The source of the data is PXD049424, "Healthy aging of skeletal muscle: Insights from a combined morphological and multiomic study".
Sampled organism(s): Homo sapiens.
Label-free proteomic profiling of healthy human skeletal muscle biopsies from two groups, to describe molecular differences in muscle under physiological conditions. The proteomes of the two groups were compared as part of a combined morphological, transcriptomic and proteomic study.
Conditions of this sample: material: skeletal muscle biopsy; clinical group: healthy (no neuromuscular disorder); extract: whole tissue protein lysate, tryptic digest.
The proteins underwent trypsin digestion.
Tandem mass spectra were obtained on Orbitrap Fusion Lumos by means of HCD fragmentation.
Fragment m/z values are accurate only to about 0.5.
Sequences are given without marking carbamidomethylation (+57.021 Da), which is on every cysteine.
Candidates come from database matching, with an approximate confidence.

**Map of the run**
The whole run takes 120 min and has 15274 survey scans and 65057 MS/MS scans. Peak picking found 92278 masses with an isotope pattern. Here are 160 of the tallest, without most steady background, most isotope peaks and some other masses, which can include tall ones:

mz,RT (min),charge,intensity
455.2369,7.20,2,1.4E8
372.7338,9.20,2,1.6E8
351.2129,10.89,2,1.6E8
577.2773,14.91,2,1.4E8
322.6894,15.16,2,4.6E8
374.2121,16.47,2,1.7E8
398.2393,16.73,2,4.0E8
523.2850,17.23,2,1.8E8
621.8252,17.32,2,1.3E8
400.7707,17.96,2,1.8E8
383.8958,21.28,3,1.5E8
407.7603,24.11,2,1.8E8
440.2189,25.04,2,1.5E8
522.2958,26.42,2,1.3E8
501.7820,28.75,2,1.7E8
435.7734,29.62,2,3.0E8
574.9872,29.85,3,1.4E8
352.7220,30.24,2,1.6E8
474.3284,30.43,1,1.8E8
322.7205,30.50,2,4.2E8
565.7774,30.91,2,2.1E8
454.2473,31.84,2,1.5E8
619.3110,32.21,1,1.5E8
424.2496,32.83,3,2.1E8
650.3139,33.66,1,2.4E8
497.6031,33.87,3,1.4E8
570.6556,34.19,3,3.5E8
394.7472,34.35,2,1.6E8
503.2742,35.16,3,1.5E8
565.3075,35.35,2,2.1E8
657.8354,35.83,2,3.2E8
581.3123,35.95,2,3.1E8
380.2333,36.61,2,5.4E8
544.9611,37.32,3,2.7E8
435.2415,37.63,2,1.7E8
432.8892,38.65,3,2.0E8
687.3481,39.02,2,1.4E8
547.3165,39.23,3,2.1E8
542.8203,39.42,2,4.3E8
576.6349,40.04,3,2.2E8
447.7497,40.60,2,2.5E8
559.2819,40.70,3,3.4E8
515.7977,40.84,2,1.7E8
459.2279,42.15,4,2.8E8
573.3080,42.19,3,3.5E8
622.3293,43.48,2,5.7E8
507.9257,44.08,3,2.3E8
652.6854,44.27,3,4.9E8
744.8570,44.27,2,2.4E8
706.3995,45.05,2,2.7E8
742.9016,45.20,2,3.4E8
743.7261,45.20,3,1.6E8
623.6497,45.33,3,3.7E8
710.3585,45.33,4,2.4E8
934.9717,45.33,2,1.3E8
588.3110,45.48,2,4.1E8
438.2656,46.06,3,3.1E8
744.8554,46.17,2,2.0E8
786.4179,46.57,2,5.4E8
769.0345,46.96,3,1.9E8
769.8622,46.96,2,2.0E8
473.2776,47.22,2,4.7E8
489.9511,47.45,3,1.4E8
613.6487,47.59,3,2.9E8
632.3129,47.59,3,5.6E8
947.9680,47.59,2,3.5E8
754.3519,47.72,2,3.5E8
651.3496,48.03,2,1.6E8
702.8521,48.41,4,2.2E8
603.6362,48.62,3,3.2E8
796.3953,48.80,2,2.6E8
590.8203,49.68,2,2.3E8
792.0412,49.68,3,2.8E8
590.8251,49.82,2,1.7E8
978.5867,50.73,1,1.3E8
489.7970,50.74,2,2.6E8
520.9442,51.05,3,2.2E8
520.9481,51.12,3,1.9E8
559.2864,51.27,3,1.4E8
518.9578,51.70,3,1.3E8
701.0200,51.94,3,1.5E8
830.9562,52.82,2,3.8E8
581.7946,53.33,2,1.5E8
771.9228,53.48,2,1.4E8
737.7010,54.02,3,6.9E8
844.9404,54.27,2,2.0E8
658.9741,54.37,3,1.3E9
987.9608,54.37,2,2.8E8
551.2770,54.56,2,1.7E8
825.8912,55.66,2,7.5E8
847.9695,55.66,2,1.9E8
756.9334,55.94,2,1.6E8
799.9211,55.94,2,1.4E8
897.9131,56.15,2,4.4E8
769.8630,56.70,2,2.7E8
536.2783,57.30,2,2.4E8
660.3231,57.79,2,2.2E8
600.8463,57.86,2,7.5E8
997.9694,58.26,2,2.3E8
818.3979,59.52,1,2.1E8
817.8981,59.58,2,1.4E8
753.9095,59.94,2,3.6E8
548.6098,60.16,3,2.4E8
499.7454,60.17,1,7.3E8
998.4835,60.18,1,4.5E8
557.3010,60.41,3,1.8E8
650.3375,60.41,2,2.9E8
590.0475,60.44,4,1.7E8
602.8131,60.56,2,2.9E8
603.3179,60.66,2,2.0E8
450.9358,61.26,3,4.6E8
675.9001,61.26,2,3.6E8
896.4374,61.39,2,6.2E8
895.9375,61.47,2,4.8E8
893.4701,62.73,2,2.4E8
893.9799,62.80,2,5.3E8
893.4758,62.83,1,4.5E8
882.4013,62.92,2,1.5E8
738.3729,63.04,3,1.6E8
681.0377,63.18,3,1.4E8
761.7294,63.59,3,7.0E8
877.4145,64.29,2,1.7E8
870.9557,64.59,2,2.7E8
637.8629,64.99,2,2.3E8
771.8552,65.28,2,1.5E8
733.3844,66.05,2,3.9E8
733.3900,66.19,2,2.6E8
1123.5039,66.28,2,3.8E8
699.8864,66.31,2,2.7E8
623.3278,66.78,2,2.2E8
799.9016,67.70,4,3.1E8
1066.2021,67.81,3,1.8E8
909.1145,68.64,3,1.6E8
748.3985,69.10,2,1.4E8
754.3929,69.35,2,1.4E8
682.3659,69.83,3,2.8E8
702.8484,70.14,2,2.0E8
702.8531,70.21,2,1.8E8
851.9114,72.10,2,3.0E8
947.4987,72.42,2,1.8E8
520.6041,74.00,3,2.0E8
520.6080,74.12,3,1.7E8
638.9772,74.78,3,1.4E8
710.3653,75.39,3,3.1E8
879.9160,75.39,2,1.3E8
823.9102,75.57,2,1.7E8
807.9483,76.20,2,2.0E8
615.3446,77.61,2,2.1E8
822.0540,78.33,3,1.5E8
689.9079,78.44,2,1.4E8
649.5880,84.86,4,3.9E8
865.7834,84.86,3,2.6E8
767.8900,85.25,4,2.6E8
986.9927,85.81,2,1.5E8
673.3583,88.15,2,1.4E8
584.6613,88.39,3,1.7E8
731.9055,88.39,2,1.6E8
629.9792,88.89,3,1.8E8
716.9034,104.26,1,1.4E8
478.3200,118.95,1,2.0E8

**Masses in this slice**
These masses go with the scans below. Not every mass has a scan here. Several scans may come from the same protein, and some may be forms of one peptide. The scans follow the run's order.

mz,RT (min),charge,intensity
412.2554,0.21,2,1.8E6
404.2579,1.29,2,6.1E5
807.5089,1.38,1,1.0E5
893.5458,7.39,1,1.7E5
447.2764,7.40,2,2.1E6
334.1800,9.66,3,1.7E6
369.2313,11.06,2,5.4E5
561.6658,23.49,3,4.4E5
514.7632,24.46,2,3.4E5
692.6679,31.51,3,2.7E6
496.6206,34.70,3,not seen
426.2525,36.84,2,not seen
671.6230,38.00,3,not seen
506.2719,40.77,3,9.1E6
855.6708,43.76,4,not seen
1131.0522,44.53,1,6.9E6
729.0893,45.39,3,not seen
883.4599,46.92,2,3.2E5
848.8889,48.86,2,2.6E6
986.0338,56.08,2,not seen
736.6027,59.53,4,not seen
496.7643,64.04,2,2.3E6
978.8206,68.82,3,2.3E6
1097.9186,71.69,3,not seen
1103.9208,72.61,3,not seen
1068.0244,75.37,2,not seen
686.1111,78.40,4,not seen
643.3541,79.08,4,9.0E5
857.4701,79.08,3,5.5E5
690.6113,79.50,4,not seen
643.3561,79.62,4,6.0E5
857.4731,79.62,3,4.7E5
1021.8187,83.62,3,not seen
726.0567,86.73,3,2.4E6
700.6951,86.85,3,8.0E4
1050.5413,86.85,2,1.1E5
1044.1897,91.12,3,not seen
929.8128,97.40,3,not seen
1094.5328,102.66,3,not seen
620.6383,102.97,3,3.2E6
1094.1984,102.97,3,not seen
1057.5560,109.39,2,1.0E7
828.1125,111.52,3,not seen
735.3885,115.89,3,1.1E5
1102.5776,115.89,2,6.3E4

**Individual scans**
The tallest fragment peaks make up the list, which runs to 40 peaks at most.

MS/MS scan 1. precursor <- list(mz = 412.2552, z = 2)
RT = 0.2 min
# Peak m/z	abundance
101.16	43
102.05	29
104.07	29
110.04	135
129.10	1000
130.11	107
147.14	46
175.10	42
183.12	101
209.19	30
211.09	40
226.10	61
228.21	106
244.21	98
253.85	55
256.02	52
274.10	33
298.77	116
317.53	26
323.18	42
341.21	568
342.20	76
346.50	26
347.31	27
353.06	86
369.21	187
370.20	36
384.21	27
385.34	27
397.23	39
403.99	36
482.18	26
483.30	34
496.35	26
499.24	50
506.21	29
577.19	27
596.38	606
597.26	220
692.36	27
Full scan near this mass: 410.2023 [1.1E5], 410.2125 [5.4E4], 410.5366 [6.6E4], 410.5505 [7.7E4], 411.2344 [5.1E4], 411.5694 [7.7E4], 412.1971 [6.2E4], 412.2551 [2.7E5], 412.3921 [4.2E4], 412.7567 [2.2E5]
Peptide: KVPSAPPK
How sure: confident, 99%
Assignments: [(129.10, "y1-H2O"), (596.38, "y6"), (341.21, "y3"), (597.26, "y6 isotope"), (298.77, "y6^2"), (228.21, "b2"), (244.21, "y2"), (226.10, "y2-H2O"), (499.24, "y5"), (147.14, "y1"), (101.16, "a1"), (323.18, "y3-H2O"), (211.09, "b2-NH3"), (483.30, "b5")]

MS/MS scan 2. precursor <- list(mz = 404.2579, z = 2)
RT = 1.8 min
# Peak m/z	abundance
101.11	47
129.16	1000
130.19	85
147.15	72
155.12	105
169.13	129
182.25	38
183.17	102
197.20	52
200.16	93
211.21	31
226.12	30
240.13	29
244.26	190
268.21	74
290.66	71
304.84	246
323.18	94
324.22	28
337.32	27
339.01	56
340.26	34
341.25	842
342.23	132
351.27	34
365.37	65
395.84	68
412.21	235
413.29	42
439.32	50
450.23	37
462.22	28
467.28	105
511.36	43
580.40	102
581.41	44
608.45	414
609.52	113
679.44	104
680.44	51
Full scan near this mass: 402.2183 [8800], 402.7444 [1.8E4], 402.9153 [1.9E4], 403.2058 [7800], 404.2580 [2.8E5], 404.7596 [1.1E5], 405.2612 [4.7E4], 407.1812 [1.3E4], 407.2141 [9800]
Peptide: KAPVAPPK
How sure: confident, 99%
Assignments: [(129.16, "y1-H2O"), (341.25, "y3"), (608.45, "y6"), (304.84, "y6^2"), (412.21, "y4"), (244.26, "y2"), (609.52, "y6 isotope"), (467.28, "b5"), (679.44, "y7"), (183.17, "b2-NH3"), (323.18, "y3-H2O"), (200.16, "b2"), (147.15, "y1"), (680.44, "y7 isotope"), (439.32, "a5"), (101.11, "a1"), (511.36, "y5"), (413.29, "y4 isotope"), (182.25, "b2-H2O"), (450.23, "b5-NH3"), (226.12, "y2-H2O")]

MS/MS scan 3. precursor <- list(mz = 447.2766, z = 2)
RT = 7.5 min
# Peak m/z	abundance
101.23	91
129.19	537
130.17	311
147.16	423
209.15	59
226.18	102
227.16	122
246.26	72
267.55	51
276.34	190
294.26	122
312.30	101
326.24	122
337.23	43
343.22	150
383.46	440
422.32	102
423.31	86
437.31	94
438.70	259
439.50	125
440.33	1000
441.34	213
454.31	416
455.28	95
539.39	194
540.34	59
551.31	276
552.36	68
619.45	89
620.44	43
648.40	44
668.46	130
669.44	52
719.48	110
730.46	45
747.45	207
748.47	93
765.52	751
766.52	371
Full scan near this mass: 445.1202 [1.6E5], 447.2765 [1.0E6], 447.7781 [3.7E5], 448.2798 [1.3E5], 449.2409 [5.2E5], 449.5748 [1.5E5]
Peptide: KPEVPPVK
How sure: confident, 99%
Assignments: [(440.33, "y4"), (765.52, "y7"), (129.19, "y1-H2O"), (383.46, "y7^2"), (147.16, "y1"), (454.31, "b4"), (766.52, "y7 isotope"), (551.31, "b5"), (441.34, "y4 isotope"), (747.45, "b7"), (539.39, "y5"), (276.34, "b5^2"), (343.22, "y3"), (668.46, "y6"), (326.24, "y3-NH3"), (719.48, "a7"), (422.32, "y4-H2O"), (226.18, "b2"), (455.28, "b4 isotope"), (437.31, "b4-NH3"), (101.23, "a1"), (246.26, "y2"), (552.36, "b5 isotope"), (540.34, "y5 isotope"), (209.15, "b2-NH3"), (669.44, "y6 isotope"), (730.46, "b7-NH3"), (648.40, "b6"), (337.23, "b3-H2O")]

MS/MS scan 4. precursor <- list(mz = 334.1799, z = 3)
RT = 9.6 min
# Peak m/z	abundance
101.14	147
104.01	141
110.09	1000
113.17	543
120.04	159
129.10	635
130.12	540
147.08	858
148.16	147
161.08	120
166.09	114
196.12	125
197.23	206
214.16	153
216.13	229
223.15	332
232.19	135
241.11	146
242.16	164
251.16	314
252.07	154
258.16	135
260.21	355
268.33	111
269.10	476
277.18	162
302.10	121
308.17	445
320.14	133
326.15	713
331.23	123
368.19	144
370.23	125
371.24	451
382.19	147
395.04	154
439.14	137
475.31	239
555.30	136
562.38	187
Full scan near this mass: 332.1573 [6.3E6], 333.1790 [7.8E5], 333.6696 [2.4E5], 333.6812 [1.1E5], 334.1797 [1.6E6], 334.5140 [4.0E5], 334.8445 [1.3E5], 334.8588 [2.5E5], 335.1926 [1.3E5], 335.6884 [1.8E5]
Peptide: GMHISSQIK
How sure: confident, 99%
Assignments: [(110.09, "immonium H"), (147.08, "y1"), (326.15, "b3"), (129.10, "y1-H2O"), (371.24, "b7^2"), (308.17, "b3-H2O"), (260.21, "y2"), (475.31, "y4"), (562.38, "y5"), (242.16, "y2-H2O"), (104.01, "immonium M"), (439.14, "b4"), (370.23, "y3-H2O"), (161.08, "a2")]

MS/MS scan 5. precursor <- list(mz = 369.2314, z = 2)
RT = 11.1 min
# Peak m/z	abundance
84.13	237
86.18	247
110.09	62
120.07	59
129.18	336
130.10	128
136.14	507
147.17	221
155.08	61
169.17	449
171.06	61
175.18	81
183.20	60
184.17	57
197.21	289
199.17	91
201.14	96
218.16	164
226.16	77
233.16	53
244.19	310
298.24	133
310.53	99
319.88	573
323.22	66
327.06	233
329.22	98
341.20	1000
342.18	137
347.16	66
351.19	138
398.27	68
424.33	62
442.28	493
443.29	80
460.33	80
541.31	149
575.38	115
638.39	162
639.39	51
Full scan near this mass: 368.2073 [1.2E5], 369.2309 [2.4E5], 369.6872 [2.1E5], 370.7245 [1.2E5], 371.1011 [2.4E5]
Peptide: VPVTPPK
How sure: confident, 99%
Assignments: [(341.20, "y3"), (319.88, "y6^2"), (442.28, "y4"), (169.17, "a2"), (129.18, "y1-H2O"), (244.19, "y2"), (197.21, "b2"), (147.17, "y1"), (638.39, "y6"), (541.31, "y5"), (443.29, "y4 isotope"), (226.16, "y2-H2O"), (323.22, "y3-H2O"), (424.33, "y4-H2O"), (639.39, "y6 isotope")]

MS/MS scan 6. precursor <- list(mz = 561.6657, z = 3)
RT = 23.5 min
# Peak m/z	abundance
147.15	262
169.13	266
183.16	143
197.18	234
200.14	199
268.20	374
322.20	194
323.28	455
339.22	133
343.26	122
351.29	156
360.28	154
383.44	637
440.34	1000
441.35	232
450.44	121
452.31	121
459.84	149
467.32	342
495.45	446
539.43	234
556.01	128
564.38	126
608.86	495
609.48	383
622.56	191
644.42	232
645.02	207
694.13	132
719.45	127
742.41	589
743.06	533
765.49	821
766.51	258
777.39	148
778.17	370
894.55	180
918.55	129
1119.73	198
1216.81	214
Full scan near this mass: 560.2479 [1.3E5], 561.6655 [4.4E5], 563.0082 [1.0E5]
Against scan 2, this peptide measures about 875.47 Da heavier. Recurring here: that scan's b2, b5 and y1. Moved by the same mass, divided by the ion's charge: scan 2's y2 to 1119.73 (y10 here), y3 to 1216.81 (y11 here), y6^2 to 742.41 (y14^2 here).
Peptide: KAPVAPPKEPEVPPVK
How sure: confident, 99%
Assignments: [(440.34, "y4"), (765.49, "y7"), (383.44, "y7^2"), (742.41, "y14^2"), (608.86, "y11^2"), (495.45, "y14^3"), (778.17, "y15^2"), (467.32, "b5"), (147.15, "y1"), (766.51, "y7 isotope"), (539.43, "y5"), (644.42, "y12^2 or b7-NH3"), (441.35, "y4 isotope"), (1216.81, "y11"), (200.14, "b2"), (1119.73, "y10"), (622.56, "b12^2"), (894.55, "y8"), (459.84, "b9^2"), (183.16, "b2-NH3"), (339.22, "b10^3"), (694.13, "y13^2"), (918.55, "b9"), (556.01, "precursor-H2O^3"), (719.45, "b14^2"), (564.38, "b6"), (343.26, "y3")]

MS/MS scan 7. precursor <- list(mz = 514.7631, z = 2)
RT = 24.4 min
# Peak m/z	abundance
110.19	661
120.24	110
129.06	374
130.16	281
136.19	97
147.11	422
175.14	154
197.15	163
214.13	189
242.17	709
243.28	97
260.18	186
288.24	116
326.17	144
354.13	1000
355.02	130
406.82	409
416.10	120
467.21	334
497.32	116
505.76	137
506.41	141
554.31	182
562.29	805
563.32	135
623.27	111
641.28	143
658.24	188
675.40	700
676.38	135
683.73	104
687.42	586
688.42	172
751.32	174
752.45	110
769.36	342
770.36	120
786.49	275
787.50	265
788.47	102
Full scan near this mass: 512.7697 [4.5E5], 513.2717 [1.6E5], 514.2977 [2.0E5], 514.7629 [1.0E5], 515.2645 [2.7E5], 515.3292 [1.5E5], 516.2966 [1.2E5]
Compared with scan 4, the neutral mass is about 27.99 Da heavier. The peaks in common include that scan's y1, y2 and y5. Shifted by that mass: that scan's b3 to 354.13, b4 to 467.21.
Peptide: (fo)-GMHISSQIK
How sure: fairly confident, 90%
Assignments: [(354.13, "b3"), (562.29, "y5"), (242.17, "y2-H2O"), (675.40, "y6"), (110.19, "immonium H"), (147.11, "y1"), (406.82, "y7^2"), (129.06, "y1-H2O"), (769.36, "b7"), (467.21, "b4"), (260.18, "y2"), (554.31, "b5"), (751.32, "b7-H2O"), (326.17, "a3"), (641.28, "b6"), (505.76, "precursor-H2O^2"), (676.38, "y6 isotope"), (563.32, "y5 isotope"), (355.02, "b3 isotope"), (770.36, "b7 isotope"), (623.27, "b6-H2O"), (752.45, "b7-H2O isotope")]

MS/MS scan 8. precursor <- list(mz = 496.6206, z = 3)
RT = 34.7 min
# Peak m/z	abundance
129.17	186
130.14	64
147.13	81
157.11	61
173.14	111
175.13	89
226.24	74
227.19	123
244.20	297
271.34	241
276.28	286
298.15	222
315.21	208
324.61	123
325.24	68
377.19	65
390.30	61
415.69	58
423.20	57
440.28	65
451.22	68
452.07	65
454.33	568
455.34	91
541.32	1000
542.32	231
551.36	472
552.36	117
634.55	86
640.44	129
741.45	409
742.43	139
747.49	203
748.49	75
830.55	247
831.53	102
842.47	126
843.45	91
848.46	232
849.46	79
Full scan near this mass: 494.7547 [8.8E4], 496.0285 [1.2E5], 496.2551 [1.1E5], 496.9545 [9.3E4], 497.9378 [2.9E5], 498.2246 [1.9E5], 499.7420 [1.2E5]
Peptide: KPEVPPVTVPEAPK
How sure: confident, 99%
Assignments: [(541.32, "y5"), (454.33, "b4"), (551.36, "b5"), (741.45, "y7"), (244.20, "y2"), (276.28, "b5^2"), (830.55, "b8-H2O"), (271.34, "y5^2"), (848.46, "b8"), (542.32, "y5 isotope"), (298.15, "y3-NH3"), (315.21, "y3"), (747.49, "b7"), (129.17, "y1-H2O"), (742.43, "y7 isotope"), (640.44, "y6"), (227.19, "y2-NH3"), (552.36, "b5 isotope"), (831.53, "b8-H2O isotope"), (455.34, "b4 isotope"), (147.13, "y1"), (849.46, "b8 isotope"), (748.49, "b7 isotope"), (415.69, "b8-H2O^2")]

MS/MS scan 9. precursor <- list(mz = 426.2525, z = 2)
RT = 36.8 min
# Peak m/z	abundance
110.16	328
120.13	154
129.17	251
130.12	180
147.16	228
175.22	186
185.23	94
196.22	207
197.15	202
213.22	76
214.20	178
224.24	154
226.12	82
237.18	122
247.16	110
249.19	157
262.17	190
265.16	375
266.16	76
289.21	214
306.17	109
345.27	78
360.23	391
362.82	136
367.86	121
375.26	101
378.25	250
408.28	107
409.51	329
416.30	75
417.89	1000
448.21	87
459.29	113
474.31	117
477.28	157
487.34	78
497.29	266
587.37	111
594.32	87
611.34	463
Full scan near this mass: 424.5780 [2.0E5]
Peptide: (fo)-VHIVIDK
How sure: fairly confident, 85%
Assignments: [(360.23, "b3-H2O"), (265.16, "b2"), (110.16, "immonium H"), (129.17, "y1-H2O"), (378.25, "b3"), (147.16, "y1"), (262.17, "y2"), (477.28, "b4"), (362.82, "y6^2"), (237.18, "a2"), (474.31, "y4"), (459.29, "b4-H2O"), (587.37, "y5"), (247.16, "b2-H2O"), (375.26, "y3")]

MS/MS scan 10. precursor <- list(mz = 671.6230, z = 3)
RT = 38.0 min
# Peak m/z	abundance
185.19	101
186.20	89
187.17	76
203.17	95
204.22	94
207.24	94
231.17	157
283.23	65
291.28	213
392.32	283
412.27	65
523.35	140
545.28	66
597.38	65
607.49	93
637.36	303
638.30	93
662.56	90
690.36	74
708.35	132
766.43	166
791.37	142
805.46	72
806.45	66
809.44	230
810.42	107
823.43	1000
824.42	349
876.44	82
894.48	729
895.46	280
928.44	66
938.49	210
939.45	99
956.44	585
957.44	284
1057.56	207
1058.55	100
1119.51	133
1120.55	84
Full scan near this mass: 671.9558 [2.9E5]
Peptide: DDEGKYTFYAGENMTSGK
How sure: confident, 99%
Assignments: [(823.43, "y8"), (894.48, "y9"), (956.44, "b8"), (824.42, "y8 isotope"), (637.36, "y6"), (957.44, "b8 isotope"), (392.32, "y4"), (895.46, "y9 isotope"), (809.44, "b7"), (291.28, "y3"), (938.49, "b8-H2O"), (1057.56, "y10"), (766.43, "y7"), (231.17, "b2"), (791.37, "b7-H2O"), (523.35, "y5"), (1119.51, "b9"), (708.35, "b6"), (810.42, "b7 isotope"), (1058.55, "y10 isotope"), (203.17, "a2"), (204.22, "y2"), (638.30, "y6 isotope"), (1120.55, "b9 isotope"), (876.44, "y9-H2O"), (690.36, "b6-H2O"), (805.46, "y8-H2O"), (928.44, "a8"), (545.28, "b5"), (412.27, "y8^2")]

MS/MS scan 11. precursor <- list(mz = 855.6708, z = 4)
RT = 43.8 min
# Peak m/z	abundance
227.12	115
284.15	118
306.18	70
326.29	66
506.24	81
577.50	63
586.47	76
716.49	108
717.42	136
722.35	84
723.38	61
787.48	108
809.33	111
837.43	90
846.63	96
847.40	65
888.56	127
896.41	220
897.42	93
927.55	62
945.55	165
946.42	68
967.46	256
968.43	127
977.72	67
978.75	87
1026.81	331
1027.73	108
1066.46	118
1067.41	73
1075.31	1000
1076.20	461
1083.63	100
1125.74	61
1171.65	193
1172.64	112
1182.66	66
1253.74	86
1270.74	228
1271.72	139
Peptide: KTQASTVATGPEVPPPWKQEGYVASSSEAEMR selected as M+1
How sure: fairly confident, 95%
Assignments: [(1075.31, "y19^2"), (1026.81, "y18^2"), (967.46, "y9"), (1270.74, "b13"), (896.41, "y8"), (1171.65, "b12"), (945.55, "b10"), (1271.72, "b13 isotope"), (717.42, "y19^3"), (968.43, "y9 isotope"), (888.56, "b9"), (1066.46, "y10"), (1172.64, "b12 isotope"), (809.33, "y7"), (787.48, "b8"), (716.49, "b7"), (897.42, "y8 isotope"), (722.35, "y6"), (506.24, "y4"), (586.47, "b12^2"), (1067.41, "y10 isotope"), (306.18, "y2"), (946.42, "b10 isotope"), (927.55, "b10-H2O")]

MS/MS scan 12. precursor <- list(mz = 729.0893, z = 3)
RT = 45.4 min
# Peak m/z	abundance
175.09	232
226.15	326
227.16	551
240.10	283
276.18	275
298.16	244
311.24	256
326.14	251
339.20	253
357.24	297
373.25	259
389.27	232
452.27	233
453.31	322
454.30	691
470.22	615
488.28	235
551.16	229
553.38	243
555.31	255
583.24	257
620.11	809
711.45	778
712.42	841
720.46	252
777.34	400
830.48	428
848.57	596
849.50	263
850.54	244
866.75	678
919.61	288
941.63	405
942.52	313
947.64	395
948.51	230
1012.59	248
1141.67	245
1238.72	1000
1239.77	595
Compared with scan 8, the neutral mass is about 697.41 Da heavier. The peaks in common include scan 8's b4 and b8. Shifted by that mass, divided by the ion's charge: scan 8's y2 to 941.63 (y8 here), y3 to 1012.59 (y9 here), y5 to 1238.72 (y11 here), y5^2 to 620.11 (y11^2 here).
Peptide: KPEVPPVTVPEAPKEVVLEK
How sure: confident, 99%
Assignments: [(1238.72, "y11"), (620.11, "y11^2"), (454.30, "b4"), (866.75, "y16^2"), (848.57, "b8"), (1239.77, "y11 isotope"), (830.48, "b8-H2O"), (941.63, "y8"), (947.64, "b9"), (226.15, "b2"), (919.61, "a9"), (276.18, "y2"), (1012.59, "y9"), (1141.67, "y10"), (488.28, "y4"), (389.27, "y3"), (948.51, "b9 isotope")]

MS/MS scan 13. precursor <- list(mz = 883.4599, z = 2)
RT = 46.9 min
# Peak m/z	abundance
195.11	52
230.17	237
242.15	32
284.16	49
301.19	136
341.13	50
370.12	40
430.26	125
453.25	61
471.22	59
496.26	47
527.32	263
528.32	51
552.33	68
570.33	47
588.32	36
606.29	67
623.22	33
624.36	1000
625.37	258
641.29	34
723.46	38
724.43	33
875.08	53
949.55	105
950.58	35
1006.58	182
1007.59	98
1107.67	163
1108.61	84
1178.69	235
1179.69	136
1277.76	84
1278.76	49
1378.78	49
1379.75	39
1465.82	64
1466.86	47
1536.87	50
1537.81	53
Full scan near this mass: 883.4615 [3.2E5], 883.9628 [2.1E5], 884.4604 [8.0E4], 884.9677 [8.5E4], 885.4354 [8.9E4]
Peptide: TQASTVATGPEVPPPWK
How sure: confident, 99%
Assignments: [(624.36, "y5"), (527.32, "y4"), (625.37, "y5 isotope"), (230.17, "b2"), (1178.69, "y11"), (1006.58, "y9"), (1107.67, "y10"), (301.19, "b3"), (1179.69, "y11 isotope"), (430.26, "y3"), (949.55, "y8"), (1007.59, "y9 isotope"), (1108.61, "y10 isotope"), (1277.76, "y12"), (606.29, "y5-H2O"), (1465.82, "y14"), (471.22, "b5-H2O"), (1537.81, "y15 isotope"), (528.32, "y4 isotope"), (1536.87, "y15"), (284.16, "b3-NH3"), (1378.78, "y13"), (1278.76, "y12 isotope"), (1466.86, "y14 isotope"), (570.33, "b6-H2O"), (370.12, "b4-H2O"), (1379.75, "y13 isotope"), (723.46, "y6"), (588.32, "b6"), (950.58, "y8 isotope"), (641.29, "b7-H2O")]

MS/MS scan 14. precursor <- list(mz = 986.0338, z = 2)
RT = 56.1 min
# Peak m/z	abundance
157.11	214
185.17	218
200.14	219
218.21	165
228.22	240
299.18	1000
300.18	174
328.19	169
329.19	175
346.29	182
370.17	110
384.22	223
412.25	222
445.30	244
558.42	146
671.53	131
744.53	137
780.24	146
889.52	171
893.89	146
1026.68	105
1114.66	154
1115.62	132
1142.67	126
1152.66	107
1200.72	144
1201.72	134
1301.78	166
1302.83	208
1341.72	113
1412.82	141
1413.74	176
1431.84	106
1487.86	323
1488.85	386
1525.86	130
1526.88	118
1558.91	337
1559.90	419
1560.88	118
Peptide: not identified

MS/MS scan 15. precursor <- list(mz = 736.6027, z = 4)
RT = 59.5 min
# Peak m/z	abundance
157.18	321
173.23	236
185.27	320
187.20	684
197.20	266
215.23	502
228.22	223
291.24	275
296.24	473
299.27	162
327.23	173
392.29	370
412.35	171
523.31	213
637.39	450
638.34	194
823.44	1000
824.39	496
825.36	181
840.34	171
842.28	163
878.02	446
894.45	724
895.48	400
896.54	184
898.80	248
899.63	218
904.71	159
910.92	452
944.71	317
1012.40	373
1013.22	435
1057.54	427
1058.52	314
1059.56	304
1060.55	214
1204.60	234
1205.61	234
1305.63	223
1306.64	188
Relative to scan 10, this peptide measures about 930.53 Da heavier. The peaks in common include scan 10's y3, y4, y5, y6, y8, y8^2, y9 and y10.
Peptide: LTVLNMMKDDEGKYTFYAGENMTSGK
How sure: fairly confident, 90%
Assignments: [(823.44, "y8"), (894.45, "y9"), (187.20, "a2"), (215.23, "b2"), (824.39, "y8 isotope"), (296.24, "b3-H2O"), (637.39, "y6"), (1057.54, "y10"), (895.48, "y9 isotope"), (392.29, "y4"), (1058.52, "y10 isotope"), (291.24, "y3"), (197.20, "b2-H2O"), (1204.60, "y11"), (1305.63, "y12"), (523.31, "y5"), (638.34, "y6 isotope"), (1306.64, "y12 isotope"), (412.35, "y8^2")]

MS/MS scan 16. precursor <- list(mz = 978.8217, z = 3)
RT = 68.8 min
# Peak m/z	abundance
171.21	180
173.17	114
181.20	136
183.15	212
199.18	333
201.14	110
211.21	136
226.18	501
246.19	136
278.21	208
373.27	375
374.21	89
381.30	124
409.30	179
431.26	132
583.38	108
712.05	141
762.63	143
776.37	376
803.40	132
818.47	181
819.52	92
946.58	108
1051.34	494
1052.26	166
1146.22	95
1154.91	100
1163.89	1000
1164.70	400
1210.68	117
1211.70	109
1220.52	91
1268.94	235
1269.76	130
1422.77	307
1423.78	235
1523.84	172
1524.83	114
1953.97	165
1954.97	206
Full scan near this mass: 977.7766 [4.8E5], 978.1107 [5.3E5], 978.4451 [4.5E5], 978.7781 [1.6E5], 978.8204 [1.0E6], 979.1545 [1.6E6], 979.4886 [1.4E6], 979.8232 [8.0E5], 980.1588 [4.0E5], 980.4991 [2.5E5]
Peptide: AEPTPLPQFPFADTPDTYKSEAGVEVK
How sure: confident, 99%
Assignments: [(1163.89, "y21^2"), (1051.34, "y19^2"), (776.37, "y21^3"), (1422.77, "y13"), (1268.94, "y23^2"), (1423.78, "y13 isotope"), (183.15, "b2-H2O"), (1954.97, "y18 isotope"), (818.47, "y8"), (1523.84, "y14"), (1953.97, "y18"), (762.63, "y14^2"), (712.05, "y13^2"), (246.19, "y2"), (381.30, "b4-H2O"), (1210.68, "y11"), (1524.83, "y14 isotope"), (173.17, "a2"), (201.14, "b2"), (1211.70, "y11 isotope"), (946.58, "y9"), (819.52, "y8 isotope"), (1220.52, "y22^2")]

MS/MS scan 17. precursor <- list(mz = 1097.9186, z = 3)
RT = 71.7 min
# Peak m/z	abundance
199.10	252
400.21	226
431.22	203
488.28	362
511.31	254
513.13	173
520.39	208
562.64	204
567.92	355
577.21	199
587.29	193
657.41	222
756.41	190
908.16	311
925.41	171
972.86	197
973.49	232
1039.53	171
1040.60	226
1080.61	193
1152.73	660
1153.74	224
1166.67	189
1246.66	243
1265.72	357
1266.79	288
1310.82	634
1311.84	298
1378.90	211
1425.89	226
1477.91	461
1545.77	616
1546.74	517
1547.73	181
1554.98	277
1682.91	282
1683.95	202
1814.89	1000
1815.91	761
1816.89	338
Peptide: VVIKED(-h2o)GTQSLIIVPATPSDSGEWTVVAQNR
How sure: doubtful, 15%
Alternative assignments: VVIKEDGT(-h2o)QSLIIVPATPSDSGEWTVVAQNR, doubtful, 10%; VVIKEDGTQS(-h2o)LIIVPATPSDSGEWTVVAQNR, doubtful, 5%; VVIKE(-h2o)DGTQSLIIVPATPSDSGEWTVVAQNR, doubtful, 5%
The peaks do not settle the modification site.
Assignments (best match): [(1814.89, "y17"), (1815.91, "y17 isotope"), (1152.73, "b11"), (1545.77, "y14"), (1546.74, "y14 isotope"), (1477.91, "b14"), (488.28, "y4"), (1265.72, "b12"), (908.16, "y17^2"), (1266.79, "b12 isotope"), (511.31, "b10-H2O^2"), (199.10, "b2"), (1246.66, "y11"), (973.49, "y8"), (400.21, "y3-NH3"), (1153.74, "b11 isotope"), (1378.90, "b13"), (520.39, "b10^2"), (577.21, "b11^2"), (587.29, "y5"), (1039.53, "b10")]

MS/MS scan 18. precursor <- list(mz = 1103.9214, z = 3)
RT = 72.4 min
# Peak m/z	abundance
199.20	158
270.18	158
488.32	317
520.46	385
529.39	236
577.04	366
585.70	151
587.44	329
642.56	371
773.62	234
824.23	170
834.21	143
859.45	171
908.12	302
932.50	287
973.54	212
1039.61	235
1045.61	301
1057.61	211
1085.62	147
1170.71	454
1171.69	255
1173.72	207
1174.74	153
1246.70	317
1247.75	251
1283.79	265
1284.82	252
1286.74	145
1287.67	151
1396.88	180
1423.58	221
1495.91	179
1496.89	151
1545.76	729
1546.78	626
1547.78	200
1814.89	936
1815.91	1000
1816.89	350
Peptide: VVIKEDGTQSLIIVPATPSDSGEWTVVAQNR
How sure: fairly confident, 90%
Assignments: [(1815.91, "y17 isotope"), (1814.89, "y17"), (1545.76, "y14"), (1546.78, "y14 isotope"), (1170.71, "b11 or y22^2"), (642.56, "b12^2"), (587.44, "y5"), (1246.70, "y11"), (488.32, "y4"), (908.12, "y17^2"), (1283.79, "b12"), (1284.82, "b12 isotope"), (1247.75, "y11 isotope"), (529.39, "b10^2"), (1039.61, "b10-H2O"), (773.62, "y14^2"), (973.54, "y8"), (1057.61, "b10"), (1396.88, "b13"), (1495.91, "b14"), (859.45, "y16^2"), (824.23, "y15^2 or b16-NH3^2"), (199.20, "b2"), (585.70, "b11^2"), (1496.89, "b14 isotope"), (1085.62, "y9-NH3")]

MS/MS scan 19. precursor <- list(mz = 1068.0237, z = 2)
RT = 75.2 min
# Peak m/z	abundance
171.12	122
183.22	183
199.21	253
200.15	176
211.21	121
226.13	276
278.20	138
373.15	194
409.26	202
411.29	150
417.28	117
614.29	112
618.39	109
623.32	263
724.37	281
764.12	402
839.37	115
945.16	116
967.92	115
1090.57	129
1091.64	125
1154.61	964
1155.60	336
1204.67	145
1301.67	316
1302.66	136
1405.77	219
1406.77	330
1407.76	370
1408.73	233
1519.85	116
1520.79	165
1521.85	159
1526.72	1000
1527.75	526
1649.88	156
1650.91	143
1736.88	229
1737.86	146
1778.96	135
Compared with scan 16, this peptide measures about 799.41 Da lighter. Shifted by that mass, divided by the ion's charge: scan 16's y11 to 411.29 (y3 here), y13 to 623.32 (y5 here), y14 to 724.37 (y6 here), y18 to 1154.61 (y10 here), y21^2 to 764.12 (y13^2 here).
Peptide: AEPTPLPQFPFADTPDTYK
How sure: confident, 99%
Assignments: [(1526.72, "y13"), (1154.61, "y10"), (1527.75, "y13 isotope"), (764.12, "y13^2"), (1155.60, "y10 isotope"), (1301.67, "y11"), (724.37, "y6"), (623.32, "y5"), (1736.88, "y15"), (183.22, "b2-H2O"), (411.29, "y3"), (1737.86, "y15 isotope"), (1302.66, "y11 isotope"), (967.92, "y17^2"), (839.37, "y7")]

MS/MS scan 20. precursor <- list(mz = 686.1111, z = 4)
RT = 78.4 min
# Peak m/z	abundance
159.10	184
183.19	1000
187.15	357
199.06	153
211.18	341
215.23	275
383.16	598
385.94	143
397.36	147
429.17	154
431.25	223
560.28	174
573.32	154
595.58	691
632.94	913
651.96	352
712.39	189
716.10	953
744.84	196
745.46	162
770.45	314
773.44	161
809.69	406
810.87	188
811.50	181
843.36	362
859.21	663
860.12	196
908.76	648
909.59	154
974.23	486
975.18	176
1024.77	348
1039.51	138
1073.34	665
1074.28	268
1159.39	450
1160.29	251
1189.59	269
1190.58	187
Peptide: LTPIGDPTMVVEWLHD(-h2o)GKPLEAANR
How sure: fairly confident, 85%
Assignments: [(716.10, "y19^3"), (595.58, "y11^2"), (1073.34, "y19^2"), (859.21, "y15^2"), (908.76, "y16^2"), (974.23, "y17^2"), (1159.39, "y21^2"), (809.69, "y14^2"), (843.36, "y23^3"), (187.15, "a2"), (651.96, "y12^2"), (1024.77, "y18^2"), (770.45, "y7"), (215.23, "b2"), (1189.59, "y11"), (431.25, "y4"), (744.84, "y13^2"), (1190.58, "y11 isotope"), (159.10, "immonium W"), (560.28, "y5"), (773.44, "y21^3"), (573.32, "y15^3"), (397.36, "a4"), (385.94, "y7^2")]

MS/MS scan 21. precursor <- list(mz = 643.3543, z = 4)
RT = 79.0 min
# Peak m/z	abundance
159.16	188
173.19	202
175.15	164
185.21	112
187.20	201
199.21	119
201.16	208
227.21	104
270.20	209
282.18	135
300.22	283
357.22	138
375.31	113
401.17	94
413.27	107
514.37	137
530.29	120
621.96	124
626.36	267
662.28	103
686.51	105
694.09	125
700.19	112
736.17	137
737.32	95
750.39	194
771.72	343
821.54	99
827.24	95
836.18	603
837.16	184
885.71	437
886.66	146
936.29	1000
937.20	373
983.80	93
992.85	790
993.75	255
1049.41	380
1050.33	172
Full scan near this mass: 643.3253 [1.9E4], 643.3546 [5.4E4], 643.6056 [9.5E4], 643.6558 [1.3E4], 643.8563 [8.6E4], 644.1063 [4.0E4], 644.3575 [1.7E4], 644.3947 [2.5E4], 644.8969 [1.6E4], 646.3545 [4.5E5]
Peptide: SSISVILTVEAVEHQVKPMFVEK
How sure: confident, 99%
Assignments: [(936.29, "y16^2"), (992.85, "y17^2"), (836.18, "y14^2"), (885.71, "y15^2"), (1049.41, "y18^2"), (771.72, "y13^2"), (270.20, "b3-H2O"), (750.39, "y6"), (175.15, "b2"), (357.22, "b4-H2O or y3-H2O"), (736.17, "y12^2"), (621.96, "y10^2"), (375.31, "y3 or b4"), (686.51, "y11^2"), (662.28, "y17^3")]

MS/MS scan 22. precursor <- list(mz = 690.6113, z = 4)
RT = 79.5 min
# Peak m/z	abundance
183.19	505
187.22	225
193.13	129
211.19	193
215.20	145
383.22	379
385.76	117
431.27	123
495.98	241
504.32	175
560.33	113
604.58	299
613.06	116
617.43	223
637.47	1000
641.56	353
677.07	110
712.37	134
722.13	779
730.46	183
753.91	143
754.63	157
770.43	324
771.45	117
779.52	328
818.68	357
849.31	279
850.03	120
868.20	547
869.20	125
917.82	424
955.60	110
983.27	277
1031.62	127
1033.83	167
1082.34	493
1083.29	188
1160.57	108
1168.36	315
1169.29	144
Compared with scan 20, this peptide measures about 18.00 Da heavier. Shared peaks include scan 20's b2, y4, y5, y7 and y7^2. Shifted by that mass, divided by the ion's charge: scan 20's y11^2 to 604.58, y13^2 to 753.91, y14^2 to 818.68, y15^2 to 868.20, y16^2 to 917.82.
Peptide: LTPIGDPTMVVEWLHDGKPLEAANR
How sure: confident, 99%
Assignments: [(722.13, "y19^3"), (868.20, "y15^2"), (1082.34, "y19^2"), (917.82, "y16^2"), (818.68, "y14^2"), (779.52, "y21^3"), (770.43, "y7"), (1168.36, "y21^2"), (604.58, "y11^2"), (849.31, "y23^3"), (983.27, "y17^2"), (187.22, "a2"), (1033.83, "y18^2"), (215.20, "b2"), (753.91, "y13^2"), (431.27, "y4"), (385.76, "y7^2"), (771.45, "y7 isotope"), (560.33, "y5"), (955.60, "y9")]

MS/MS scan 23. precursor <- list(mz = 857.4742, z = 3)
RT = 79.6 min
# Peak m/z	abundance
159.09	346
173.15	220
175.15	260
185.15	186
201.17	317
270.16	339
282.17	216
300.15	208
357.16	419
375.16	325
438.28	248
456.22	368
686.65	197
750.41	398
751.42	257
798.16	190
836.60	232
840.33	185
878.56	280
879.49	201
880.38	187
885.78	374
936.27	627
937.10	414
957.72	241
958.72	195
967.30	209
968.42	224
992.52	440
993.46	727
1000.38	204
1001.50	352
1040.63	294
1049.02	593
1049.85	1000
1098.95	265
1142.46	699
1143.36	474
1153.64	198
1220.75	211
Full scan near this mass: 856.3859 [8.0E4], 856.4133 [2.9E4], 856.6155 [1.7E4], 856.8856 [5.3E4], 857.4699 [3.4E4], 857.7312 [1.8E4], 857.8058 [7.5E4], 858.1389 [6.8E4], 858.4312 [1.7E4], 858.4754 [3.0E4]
The same neutral mass as scan 21, in a different charge state. Recurring here: scan 21's b2, y6, y11^2, y15^2, y16^2, y17^2 and y18^2.
Peptide: SSISVILTVEAVEHQVKPMFVEK
How sure: fairly confident, 90%
Assignments: [(1142.46, "y20^2"), (936.27, "y16^2"), (1049.02, "y18^2"), (992.52, "y17^2"), (357.16, "b4-H2O or y3-H2O"), (750.41, "y6"), (885.78, "y15^2"), (456.22, "b5-H2O"), (270.16, "b3-H2O"), (375.16, "y3 or b4"), (878.56, "y7"), (1098.95, "y19^2 or b20^2"), (175.15, "b2"), (879.49, "y7 isotope"), (686.65, "y11^2")]

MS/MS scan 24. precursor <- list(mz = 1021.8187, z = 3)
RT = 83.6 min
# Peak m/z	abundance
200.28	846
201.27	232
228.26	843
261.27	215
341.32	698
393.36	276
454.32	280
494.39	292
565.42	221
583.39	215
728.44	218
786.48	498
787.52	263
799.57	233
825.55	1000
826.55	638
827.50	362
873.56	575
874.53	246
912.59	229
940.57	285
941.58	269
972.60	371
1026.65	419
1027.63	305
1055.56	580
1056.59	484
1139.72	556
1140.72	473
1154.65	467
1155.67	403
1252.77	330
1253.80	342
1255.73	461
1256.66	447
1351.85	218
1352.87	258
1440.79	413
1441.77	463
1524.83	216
Peptide: ELQDIEVPESYSGELECIVSPENIEGK
How sure: tentative, 60%
Assignments: [(873.56, "y8"), (1139.72, "b20^2"), (786.48, "y7"), (972.60, "y9"), (1252.77, "b22^2"), (787.52, "y7 isotope"), (874.53, "y8 isotope"), (799.57, "a7"), (728.44, "b6")]

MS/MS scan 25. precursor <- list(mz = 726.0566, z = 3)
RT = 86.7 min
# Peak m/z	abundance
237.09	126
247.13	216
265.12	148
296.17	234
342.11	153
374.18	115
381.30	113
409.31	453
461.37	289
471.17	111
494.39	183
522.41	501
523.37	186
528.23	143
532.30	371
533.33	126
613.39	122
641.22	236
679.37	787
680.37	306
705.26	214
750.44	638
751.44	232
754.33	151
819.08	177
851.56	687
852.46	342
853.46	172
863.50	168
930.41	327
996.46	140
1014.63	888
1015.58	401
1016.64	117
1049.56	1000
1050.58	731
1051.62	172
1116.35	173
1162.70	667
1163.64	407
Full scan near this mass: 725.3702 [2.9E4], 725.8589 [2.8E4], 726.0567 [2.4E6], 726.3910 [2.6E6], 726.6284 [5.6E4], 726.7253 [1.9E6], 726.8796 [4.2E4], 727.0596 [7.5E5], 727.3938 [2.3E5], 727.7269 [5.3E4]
Peptide: IPVVLPEDEGIYTAFASNIK
How sure: confident, 99%
Assignments: [(1049.56, "b10"), (1014.63, "y9"), (679.37, "y6"), (1050.58, "b10 isotope"), (851.56, "y8"), (1162.70, "b11"), (750.44, "y7"), (522.41, "b5"), (409.31, "b4"), (1163.64, "b11 isotope"), (532.30, "y5"), (852.46, "y8 isotope"), (680.37, "y6 isotope"), (461.37, "y4"), (751.44, "y7 isotope"), (523.37, "b5 isotope"), (494.39, "a5"), (819.08, "y15-H2O^2"), (863.50, "b8"), (996.46, "y9-H2O"), (533.33, "y5 isotope"), (374.18, "y3"), (381.30, "a4")]

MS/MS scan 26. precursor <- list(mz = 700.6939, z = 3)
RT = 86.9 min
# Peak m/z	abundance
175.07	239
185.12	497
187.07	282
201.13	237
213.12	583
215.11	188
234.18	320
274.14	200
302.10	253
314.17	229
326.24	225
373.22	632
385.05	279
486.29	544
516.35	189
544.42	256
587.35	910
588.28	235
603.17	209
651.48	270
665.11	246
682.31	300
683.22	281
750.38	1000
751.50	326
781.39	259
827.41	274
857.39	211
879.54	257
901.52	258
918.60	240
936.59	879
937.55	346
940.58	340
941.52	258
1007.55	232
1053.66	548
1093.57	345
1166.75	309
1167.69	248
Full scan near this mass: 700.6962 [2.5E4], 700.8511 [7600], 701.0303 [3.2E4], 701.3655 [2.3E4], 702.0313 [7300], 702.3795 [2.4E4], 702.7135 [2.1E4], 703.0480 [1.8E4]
Peptide: LVISMTFADDAGEYTIVVR
How sure: confident, 99%
Assignments: [(750.38, "y6"), (587.35, "y5"), (936.59, "y8"), (373.22, "y3"), (213.12, "b2"), (486.29, "y4"), (185.12, "a2"), (937.55, "y8 isotope"), (1093.57, "b10"), (751.50, "y6 isotope"), (187.07, "y3^2"), (879.54, "y7"), (544.42, "b5"), (175.07, "y1"), (588.28, "y5 isotope"), (1007.55, "y9"), (326.24, "b3"), (274.14, "y2")]

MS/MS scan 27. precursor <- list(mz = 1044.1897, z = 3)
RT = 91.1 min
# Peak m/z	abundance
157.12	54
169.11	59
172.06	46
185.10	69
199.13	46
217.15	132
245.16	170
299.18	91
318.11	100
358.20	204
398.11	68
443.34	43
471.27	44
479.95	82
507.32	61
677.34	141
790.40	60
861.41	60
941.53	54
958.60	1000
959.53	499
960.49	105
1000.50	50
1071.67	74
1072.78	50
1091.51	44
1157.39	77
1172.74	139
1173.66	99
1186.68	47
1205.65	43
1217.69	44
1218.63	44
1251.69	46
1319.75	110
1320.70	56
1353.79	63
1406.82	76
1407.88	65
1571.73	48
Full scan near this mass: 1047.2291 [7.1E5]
Peptide: MLLIEDMTKEDAGNYSFTIPALGLSTSGR
How sure: fairly confident, 90%
Assignments: [(958.60, "y10"), (959.53, "y10 isotope"), (358.20, "b3"), (245.16, "b2"), (677.34, "y7"), (1172.74, "y12"), (217.15, "a2"), (1319.75, "y13"), (1173.66, "y12 isotope"), (479.95, "y10^2"), (1406.82, "y14"), (1071.67, "y11"), (1407.88, "y14 isotope"), (507.32, "y5"), (790.40, "y8"), (861.41, "y9"), (1320.70, "y13 isotope"), (157.12, "y1-H2O"), (941.53, "y10-NH3"), (1072.78, "y11 isotope"), (1000.50, "y28^3"), (1186.68, "b10-H2O"), (1218.63, "b22-H2O^2"), (471.27, "b4"), (443.34, "a4")]

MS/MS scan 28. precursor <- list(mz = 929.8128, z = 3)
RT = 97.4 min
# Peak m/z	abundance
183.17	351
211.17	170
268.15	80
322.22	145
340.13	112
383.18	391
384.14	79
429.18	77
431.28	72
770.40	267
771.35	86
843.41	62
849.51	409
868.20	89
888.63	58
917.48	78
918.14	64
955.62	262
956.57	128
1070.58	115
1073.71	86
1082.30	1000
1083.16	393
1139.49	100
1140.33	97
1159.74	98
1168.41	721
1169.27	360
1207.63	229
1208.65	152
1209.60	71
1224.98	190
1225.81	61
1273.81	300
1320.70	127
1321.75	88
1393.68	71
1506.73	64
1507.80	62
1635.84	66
Relative to scan 22, this peptide measures about 28.00 Da heavier. Shared peaks include scan 22's y4, y7, y9, y15^2, y19^2, y21^2 and y23^3.
Peptide: (fo)-LTPIGDPTMVVEWLHDGKPLEAANR
How sure: fairly confident, 85%
Assignments: [(1082.30, "y19^2"), (1168.41, "y21^2"), (849.51, "y23^3"), (770.40, "y7"), (955.62, "y9"), (1207.63, "y11"), (1224.98, "y22^2"), (1208.65, "y11 isotope"), (322.22, "b3-H2O"), (956.57, "y9 isotope"), (1320.70, "y12"), (1070.58, "y10"), (340.13, "b3"), (1139.49, "y20^2"), (868.20, "y15^2"), (1321.75, "y12 isotope"), (771.35, "y7 isotope"), (431.28, "y4"), (1635.84, "y14"), (1506.73, "y13"), (1507.80, "y13 isotope")]

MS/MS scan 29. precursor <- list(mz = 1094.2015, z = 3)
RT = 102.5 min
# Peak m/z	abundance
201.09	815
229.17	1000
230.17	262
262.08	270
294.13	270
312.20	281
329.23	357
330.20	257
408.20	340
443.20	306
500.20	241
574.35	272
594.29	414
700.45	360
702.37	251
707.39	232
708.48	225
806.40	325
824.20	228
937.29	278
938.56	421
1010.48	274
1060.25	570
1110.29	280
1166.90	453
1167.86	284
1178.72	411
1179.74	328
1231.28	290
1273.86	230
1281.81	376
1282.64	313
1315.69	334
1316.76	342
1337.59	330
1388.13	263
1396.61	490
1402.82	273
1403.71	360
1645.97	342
Peptide: DLTCTETQNVVFEVELSHSGIDVLWNFK
How sure: confident, 99%
Assignments: [(229.17, "b2"), (201.09, "a2"), (1060.25, "y18^2"), (1396.61, "y24^2"), (1166.90, "y20^2"), (594.29, "y4"), (1178.72, "y10"), (1316.76, "y11 isotope"), (408.20, "y3"), (1315.69, "y11"), (1179.74, "y10 isotope"), (806.40, "y6"), (312.20, "b3-H2O"), (937.29, "y16^2"), (1010.48, "y17^2"), (1402.82, "y12"), (294.13, "y2"), (707.39, "y5")]

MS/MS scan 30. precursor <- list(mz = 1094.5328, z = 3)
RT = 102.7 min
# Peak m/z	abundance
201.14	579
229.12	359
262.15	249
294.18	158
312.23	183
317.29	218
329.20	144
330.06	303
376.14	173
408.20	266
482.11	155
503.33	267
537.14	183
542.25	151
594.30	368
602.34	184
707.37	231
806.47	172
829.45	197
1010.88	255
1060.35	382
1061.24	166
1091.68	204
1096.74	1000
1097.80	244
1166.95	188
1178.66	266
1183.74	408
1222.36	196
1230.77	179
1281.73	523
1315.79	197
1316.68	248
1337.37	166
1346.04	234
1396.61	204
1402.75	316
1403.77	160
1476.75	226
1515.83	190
Peptide: DLTCTETQN(deam)VVFEVELSHSGIDVLWNFK
How sure: tentative, 40%
Alternative assignments: DLTCTETQ(deam)NVVFEVELSHSGIDVLWNFK, doubtful, 25%; DLTCTETQNVVFEVELSHSGIDVLWNFK selected as M+1, doubtful, 20%
Assignments (best match): [(201.14, "a2"), (1281.73, "y22^2"), (1060.35, "y18^2"), (594.30, "y4"), (229.12, "b2"), (1402.75, "y12"), (330.06, "b3"), (408.20, "y3"), (1178.66, "y10"), (1010.88, "y17^2"), (1346.04, "y23^2"), (707.37, "y5"), (1476.75, "y25^2"), (1396.61, "y24^2"), (1091.68, "y9"), (1315.79, "y11"), (1222.36, "y21-H2O^2"), (1515.83, "y13"), (1166.95, "y20^2"), (312.23, "b3-H2O"), (806.47, "y6"), (1337.37, "y23-H2O^2"), (1403.77, "y12 isotope"), (294.18, "y2")]

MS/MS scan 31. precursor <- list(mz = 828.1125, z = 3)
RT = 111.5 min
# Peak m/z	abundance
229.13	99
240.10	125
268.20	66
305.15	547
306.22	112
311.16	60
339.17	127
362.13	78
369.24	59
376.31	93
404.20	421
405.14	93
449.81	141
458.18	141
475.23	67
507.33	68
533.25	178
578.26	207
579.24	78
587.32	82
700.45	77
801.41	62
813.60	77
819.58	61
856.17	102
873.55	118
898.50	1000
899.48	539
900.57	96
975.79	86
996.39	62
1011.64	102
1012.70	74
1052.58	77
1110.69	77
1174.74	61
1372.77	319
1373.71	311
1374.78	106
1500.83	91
Peptide: (fo)-LYVEPAAPLGAPTYIPTLEPVSR
How sure: fairly confident, 90%
Assignments: [(898.50, "y8"), (305.15, "b2"), (899.48, "y8 isotope"), (404.20, "b3"), (1372.77, "y12"), (1373.71, "y12 isotope"), (533.25, "b4"), (449.81, "y8^2"), (458.18, "y4"), (856.17, "y16^2"), (1011.64, "y9"), (405.14, "b3 isotope"), (376.31, "a3"), (1500.83, "y14"), (975.79, "y19^2"), (587.32, "y5"), (700.45, "y6"), (1110.69, "b11"), (1052.58, "b20-H2O^2"), (1012.70, "y9 isotope"), (801.41, "y7"), (1174.74, "y10")]

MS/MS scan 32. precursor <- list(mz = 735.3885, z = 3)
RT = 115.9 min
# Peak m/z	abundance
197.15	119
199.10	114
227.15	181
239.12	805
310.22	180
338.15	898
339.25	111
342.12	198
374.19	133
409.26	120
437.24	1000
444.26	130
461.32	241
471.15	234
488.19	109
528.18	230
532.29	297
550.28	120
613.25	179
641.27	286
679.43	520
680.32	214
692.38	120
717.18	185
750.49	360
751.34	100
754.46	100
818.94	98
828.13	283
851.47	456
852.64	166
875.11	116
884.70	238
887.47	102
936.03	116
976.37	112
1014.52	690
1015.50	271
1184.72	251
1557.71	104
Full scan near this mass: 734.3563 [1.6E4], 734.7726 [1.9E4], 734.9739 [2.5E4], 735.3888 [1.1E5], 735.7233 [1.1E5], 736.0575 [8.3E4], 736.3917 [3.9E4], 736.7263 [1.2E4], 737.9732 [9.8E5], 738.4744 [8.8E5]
Compared with scan 25, the neutral mass is about 28.00 Da heavier. Shared peaks include that scan's y3, y4, y5, y6, y7, y8 and y9. Moved by the same mass: scan 25's b4 to 437.24, b5 to 550.28.
Peptide: (fo)-IPVVLPEDEGIYTAFASNIK
How sure: fairly confident, 85%
Assignments: [(437.24, "b4"), (338.15, "b3"), (239.12, "b2"), (1014.52, "y9"), (679.43, "y6"), (851.47, "y8"), (750.49, "y7"), (532.29, "y5"), (828.13, "y15^2 or b15-H2O^2"), (1015.50, "y9 isotope"), (1184.72, "y11"), (461.32, "y4"), (884.70, "y16^2"), (680.32, "y6 isotope"), (310.22, "a3"), (852.64, "y8 isotope"), (374.19, "y3"), (444.26, "y4-NH3"), (409.26, "a4"), (550.28, "b5"), (1557.71, "y14"), (751.34, "y7 isotope"), (754.46, "b14-H2O^2"), (818.94, "y15-H2O^2")]

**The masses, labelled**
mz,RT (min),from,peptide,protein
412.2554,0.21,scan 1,KVPSAPPK,a variant or close relative of TTN
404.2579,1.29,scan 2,KAPVAPPK,a variant or close relative of TTN
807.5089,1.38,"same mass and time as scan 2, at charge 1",KAPVAPPK,a variant or close relative of TTN
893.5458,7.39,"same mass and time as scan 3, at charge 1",KPEVPPVK,a variant or close relative of TTN
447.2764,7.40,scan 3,KPEVPPVK,a variant or close relative of TTN
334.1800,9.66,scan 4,GMHISSQIK,TTN
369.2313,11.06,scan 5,VPVTPPK,a variant or close relative of TTN
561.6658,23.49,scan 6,KAPVAPPKEPEVPPVK,a variant or close relative of TTN
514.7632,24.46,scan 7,(fo)-GMHISSQIK,TTN
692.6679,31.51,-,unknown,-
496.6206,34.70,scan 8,KPEVPPVTVPEAPK,a variant or close relative of TTN
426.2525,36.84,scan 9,(fo)-VHIVIDK,TTN
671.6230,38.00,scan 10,DDEGKYTFYAGENMTSGK,TTN
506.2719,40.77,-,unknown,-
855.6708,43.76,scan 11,KTQASTVATGPEVPPPWKQEGYVASSSEAEMR selected as M+1,TTN
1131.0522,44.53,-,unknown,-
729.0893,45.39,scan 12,KPEVPPVTVPEAPKEVVLEK,a variant or close relative of TTN
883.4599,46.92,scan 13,TQASTVATGPEVPPPWK,TTN
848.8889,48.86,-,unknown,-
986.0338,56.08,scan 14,unknown,-
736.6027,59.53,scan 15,LTVLNMMKDDEGKYTFYAGENMTSGK,TTN
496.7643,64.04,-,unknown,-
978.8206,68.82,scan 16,AEPTPLPQFPFADTPDTYKSEAGVEVK,TTN
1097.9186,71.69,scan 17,VVIKED(-h2o)GTQSLIIVPATPSDSGEWTVVAQNR (only a guess),"TTN, if the peptide is right"
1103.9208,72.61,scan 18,VVIKEDGTQSLIIVPATPSDSGEWTVVAQNR,TTN
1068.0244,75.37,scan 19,AEPTPLPQFPFADTPDTYK,TTN
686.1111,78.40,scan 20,LTPIGDPTMVVEWLHD(-h2o)GKPLEAANR,TTN
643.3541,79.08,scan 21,SSISVILTVEAVEHQVKPMFVEK,TTN
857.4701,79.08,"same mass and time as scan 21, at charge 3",SSISVILTVEAVEHQVKPMFVEK,TTN
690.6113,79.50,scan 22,LTPIGDPTMVVEWLHDGKPLEAANR,TTN
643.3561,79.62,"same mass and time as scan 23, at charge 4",SSISVILTVEAVEHQVKPMFVEK,TTN
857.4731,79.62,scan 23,SSISVILTVEAVEHQVKPMFVEK,TTN
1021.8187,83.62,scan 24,ELQDIEVPESYSGELECIVSPENIEGK (uncertain),"TTN, if the peptide is right"
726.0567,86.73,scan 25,IPVVLPEDEGIYTAFASNIK,TTN
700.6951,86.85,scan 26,LVISMTFADDAGEYTIVVR,TTN
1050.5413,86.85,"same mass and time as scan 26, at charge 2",LVISMTFADDAGEYTIVVR,TTN
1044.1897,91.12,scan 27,MLLIEDMTKEDAGNYSFTIPALGLSTSGR,TTN
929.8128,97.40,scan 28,(fo)-LTPIGDPTMVVEWLHDGKPLEAANR,TTN
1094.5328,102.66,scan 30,DLTCTETQN(deam)VVFEVELSHSGIDVLWNFK (modification uncertain),TTN
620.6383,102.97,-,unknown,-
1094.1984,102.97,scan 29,DLTCTETQNVVFEVELSHSGIDVLWNFK,TTN
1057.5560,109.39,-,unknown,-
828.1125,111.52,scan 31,(fo)-LYVEPAAPLGAPTYIPTLEPVSR,TTN
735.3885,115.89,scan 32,(fo)-IPVVLPEDEGIYTAFASNIK,TTN
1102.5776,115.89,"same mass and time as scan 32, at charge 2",(fo)-IPVVLPEDEGIYTAFASNIK,TTN

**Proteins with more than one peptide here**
- Scans 1, 2, 3, 4, 5, 6, 7, 8, 9, 10, 11, 12, 13, 15, 16, 18, 19, 20, 21, 22, 23, 25, 26, 27, 28, 29, 30, 31 and 32: 23 peptides of Titin (TTN, Q8WZ42) or of its close relatives. Scans 17 and 24 may belong here too.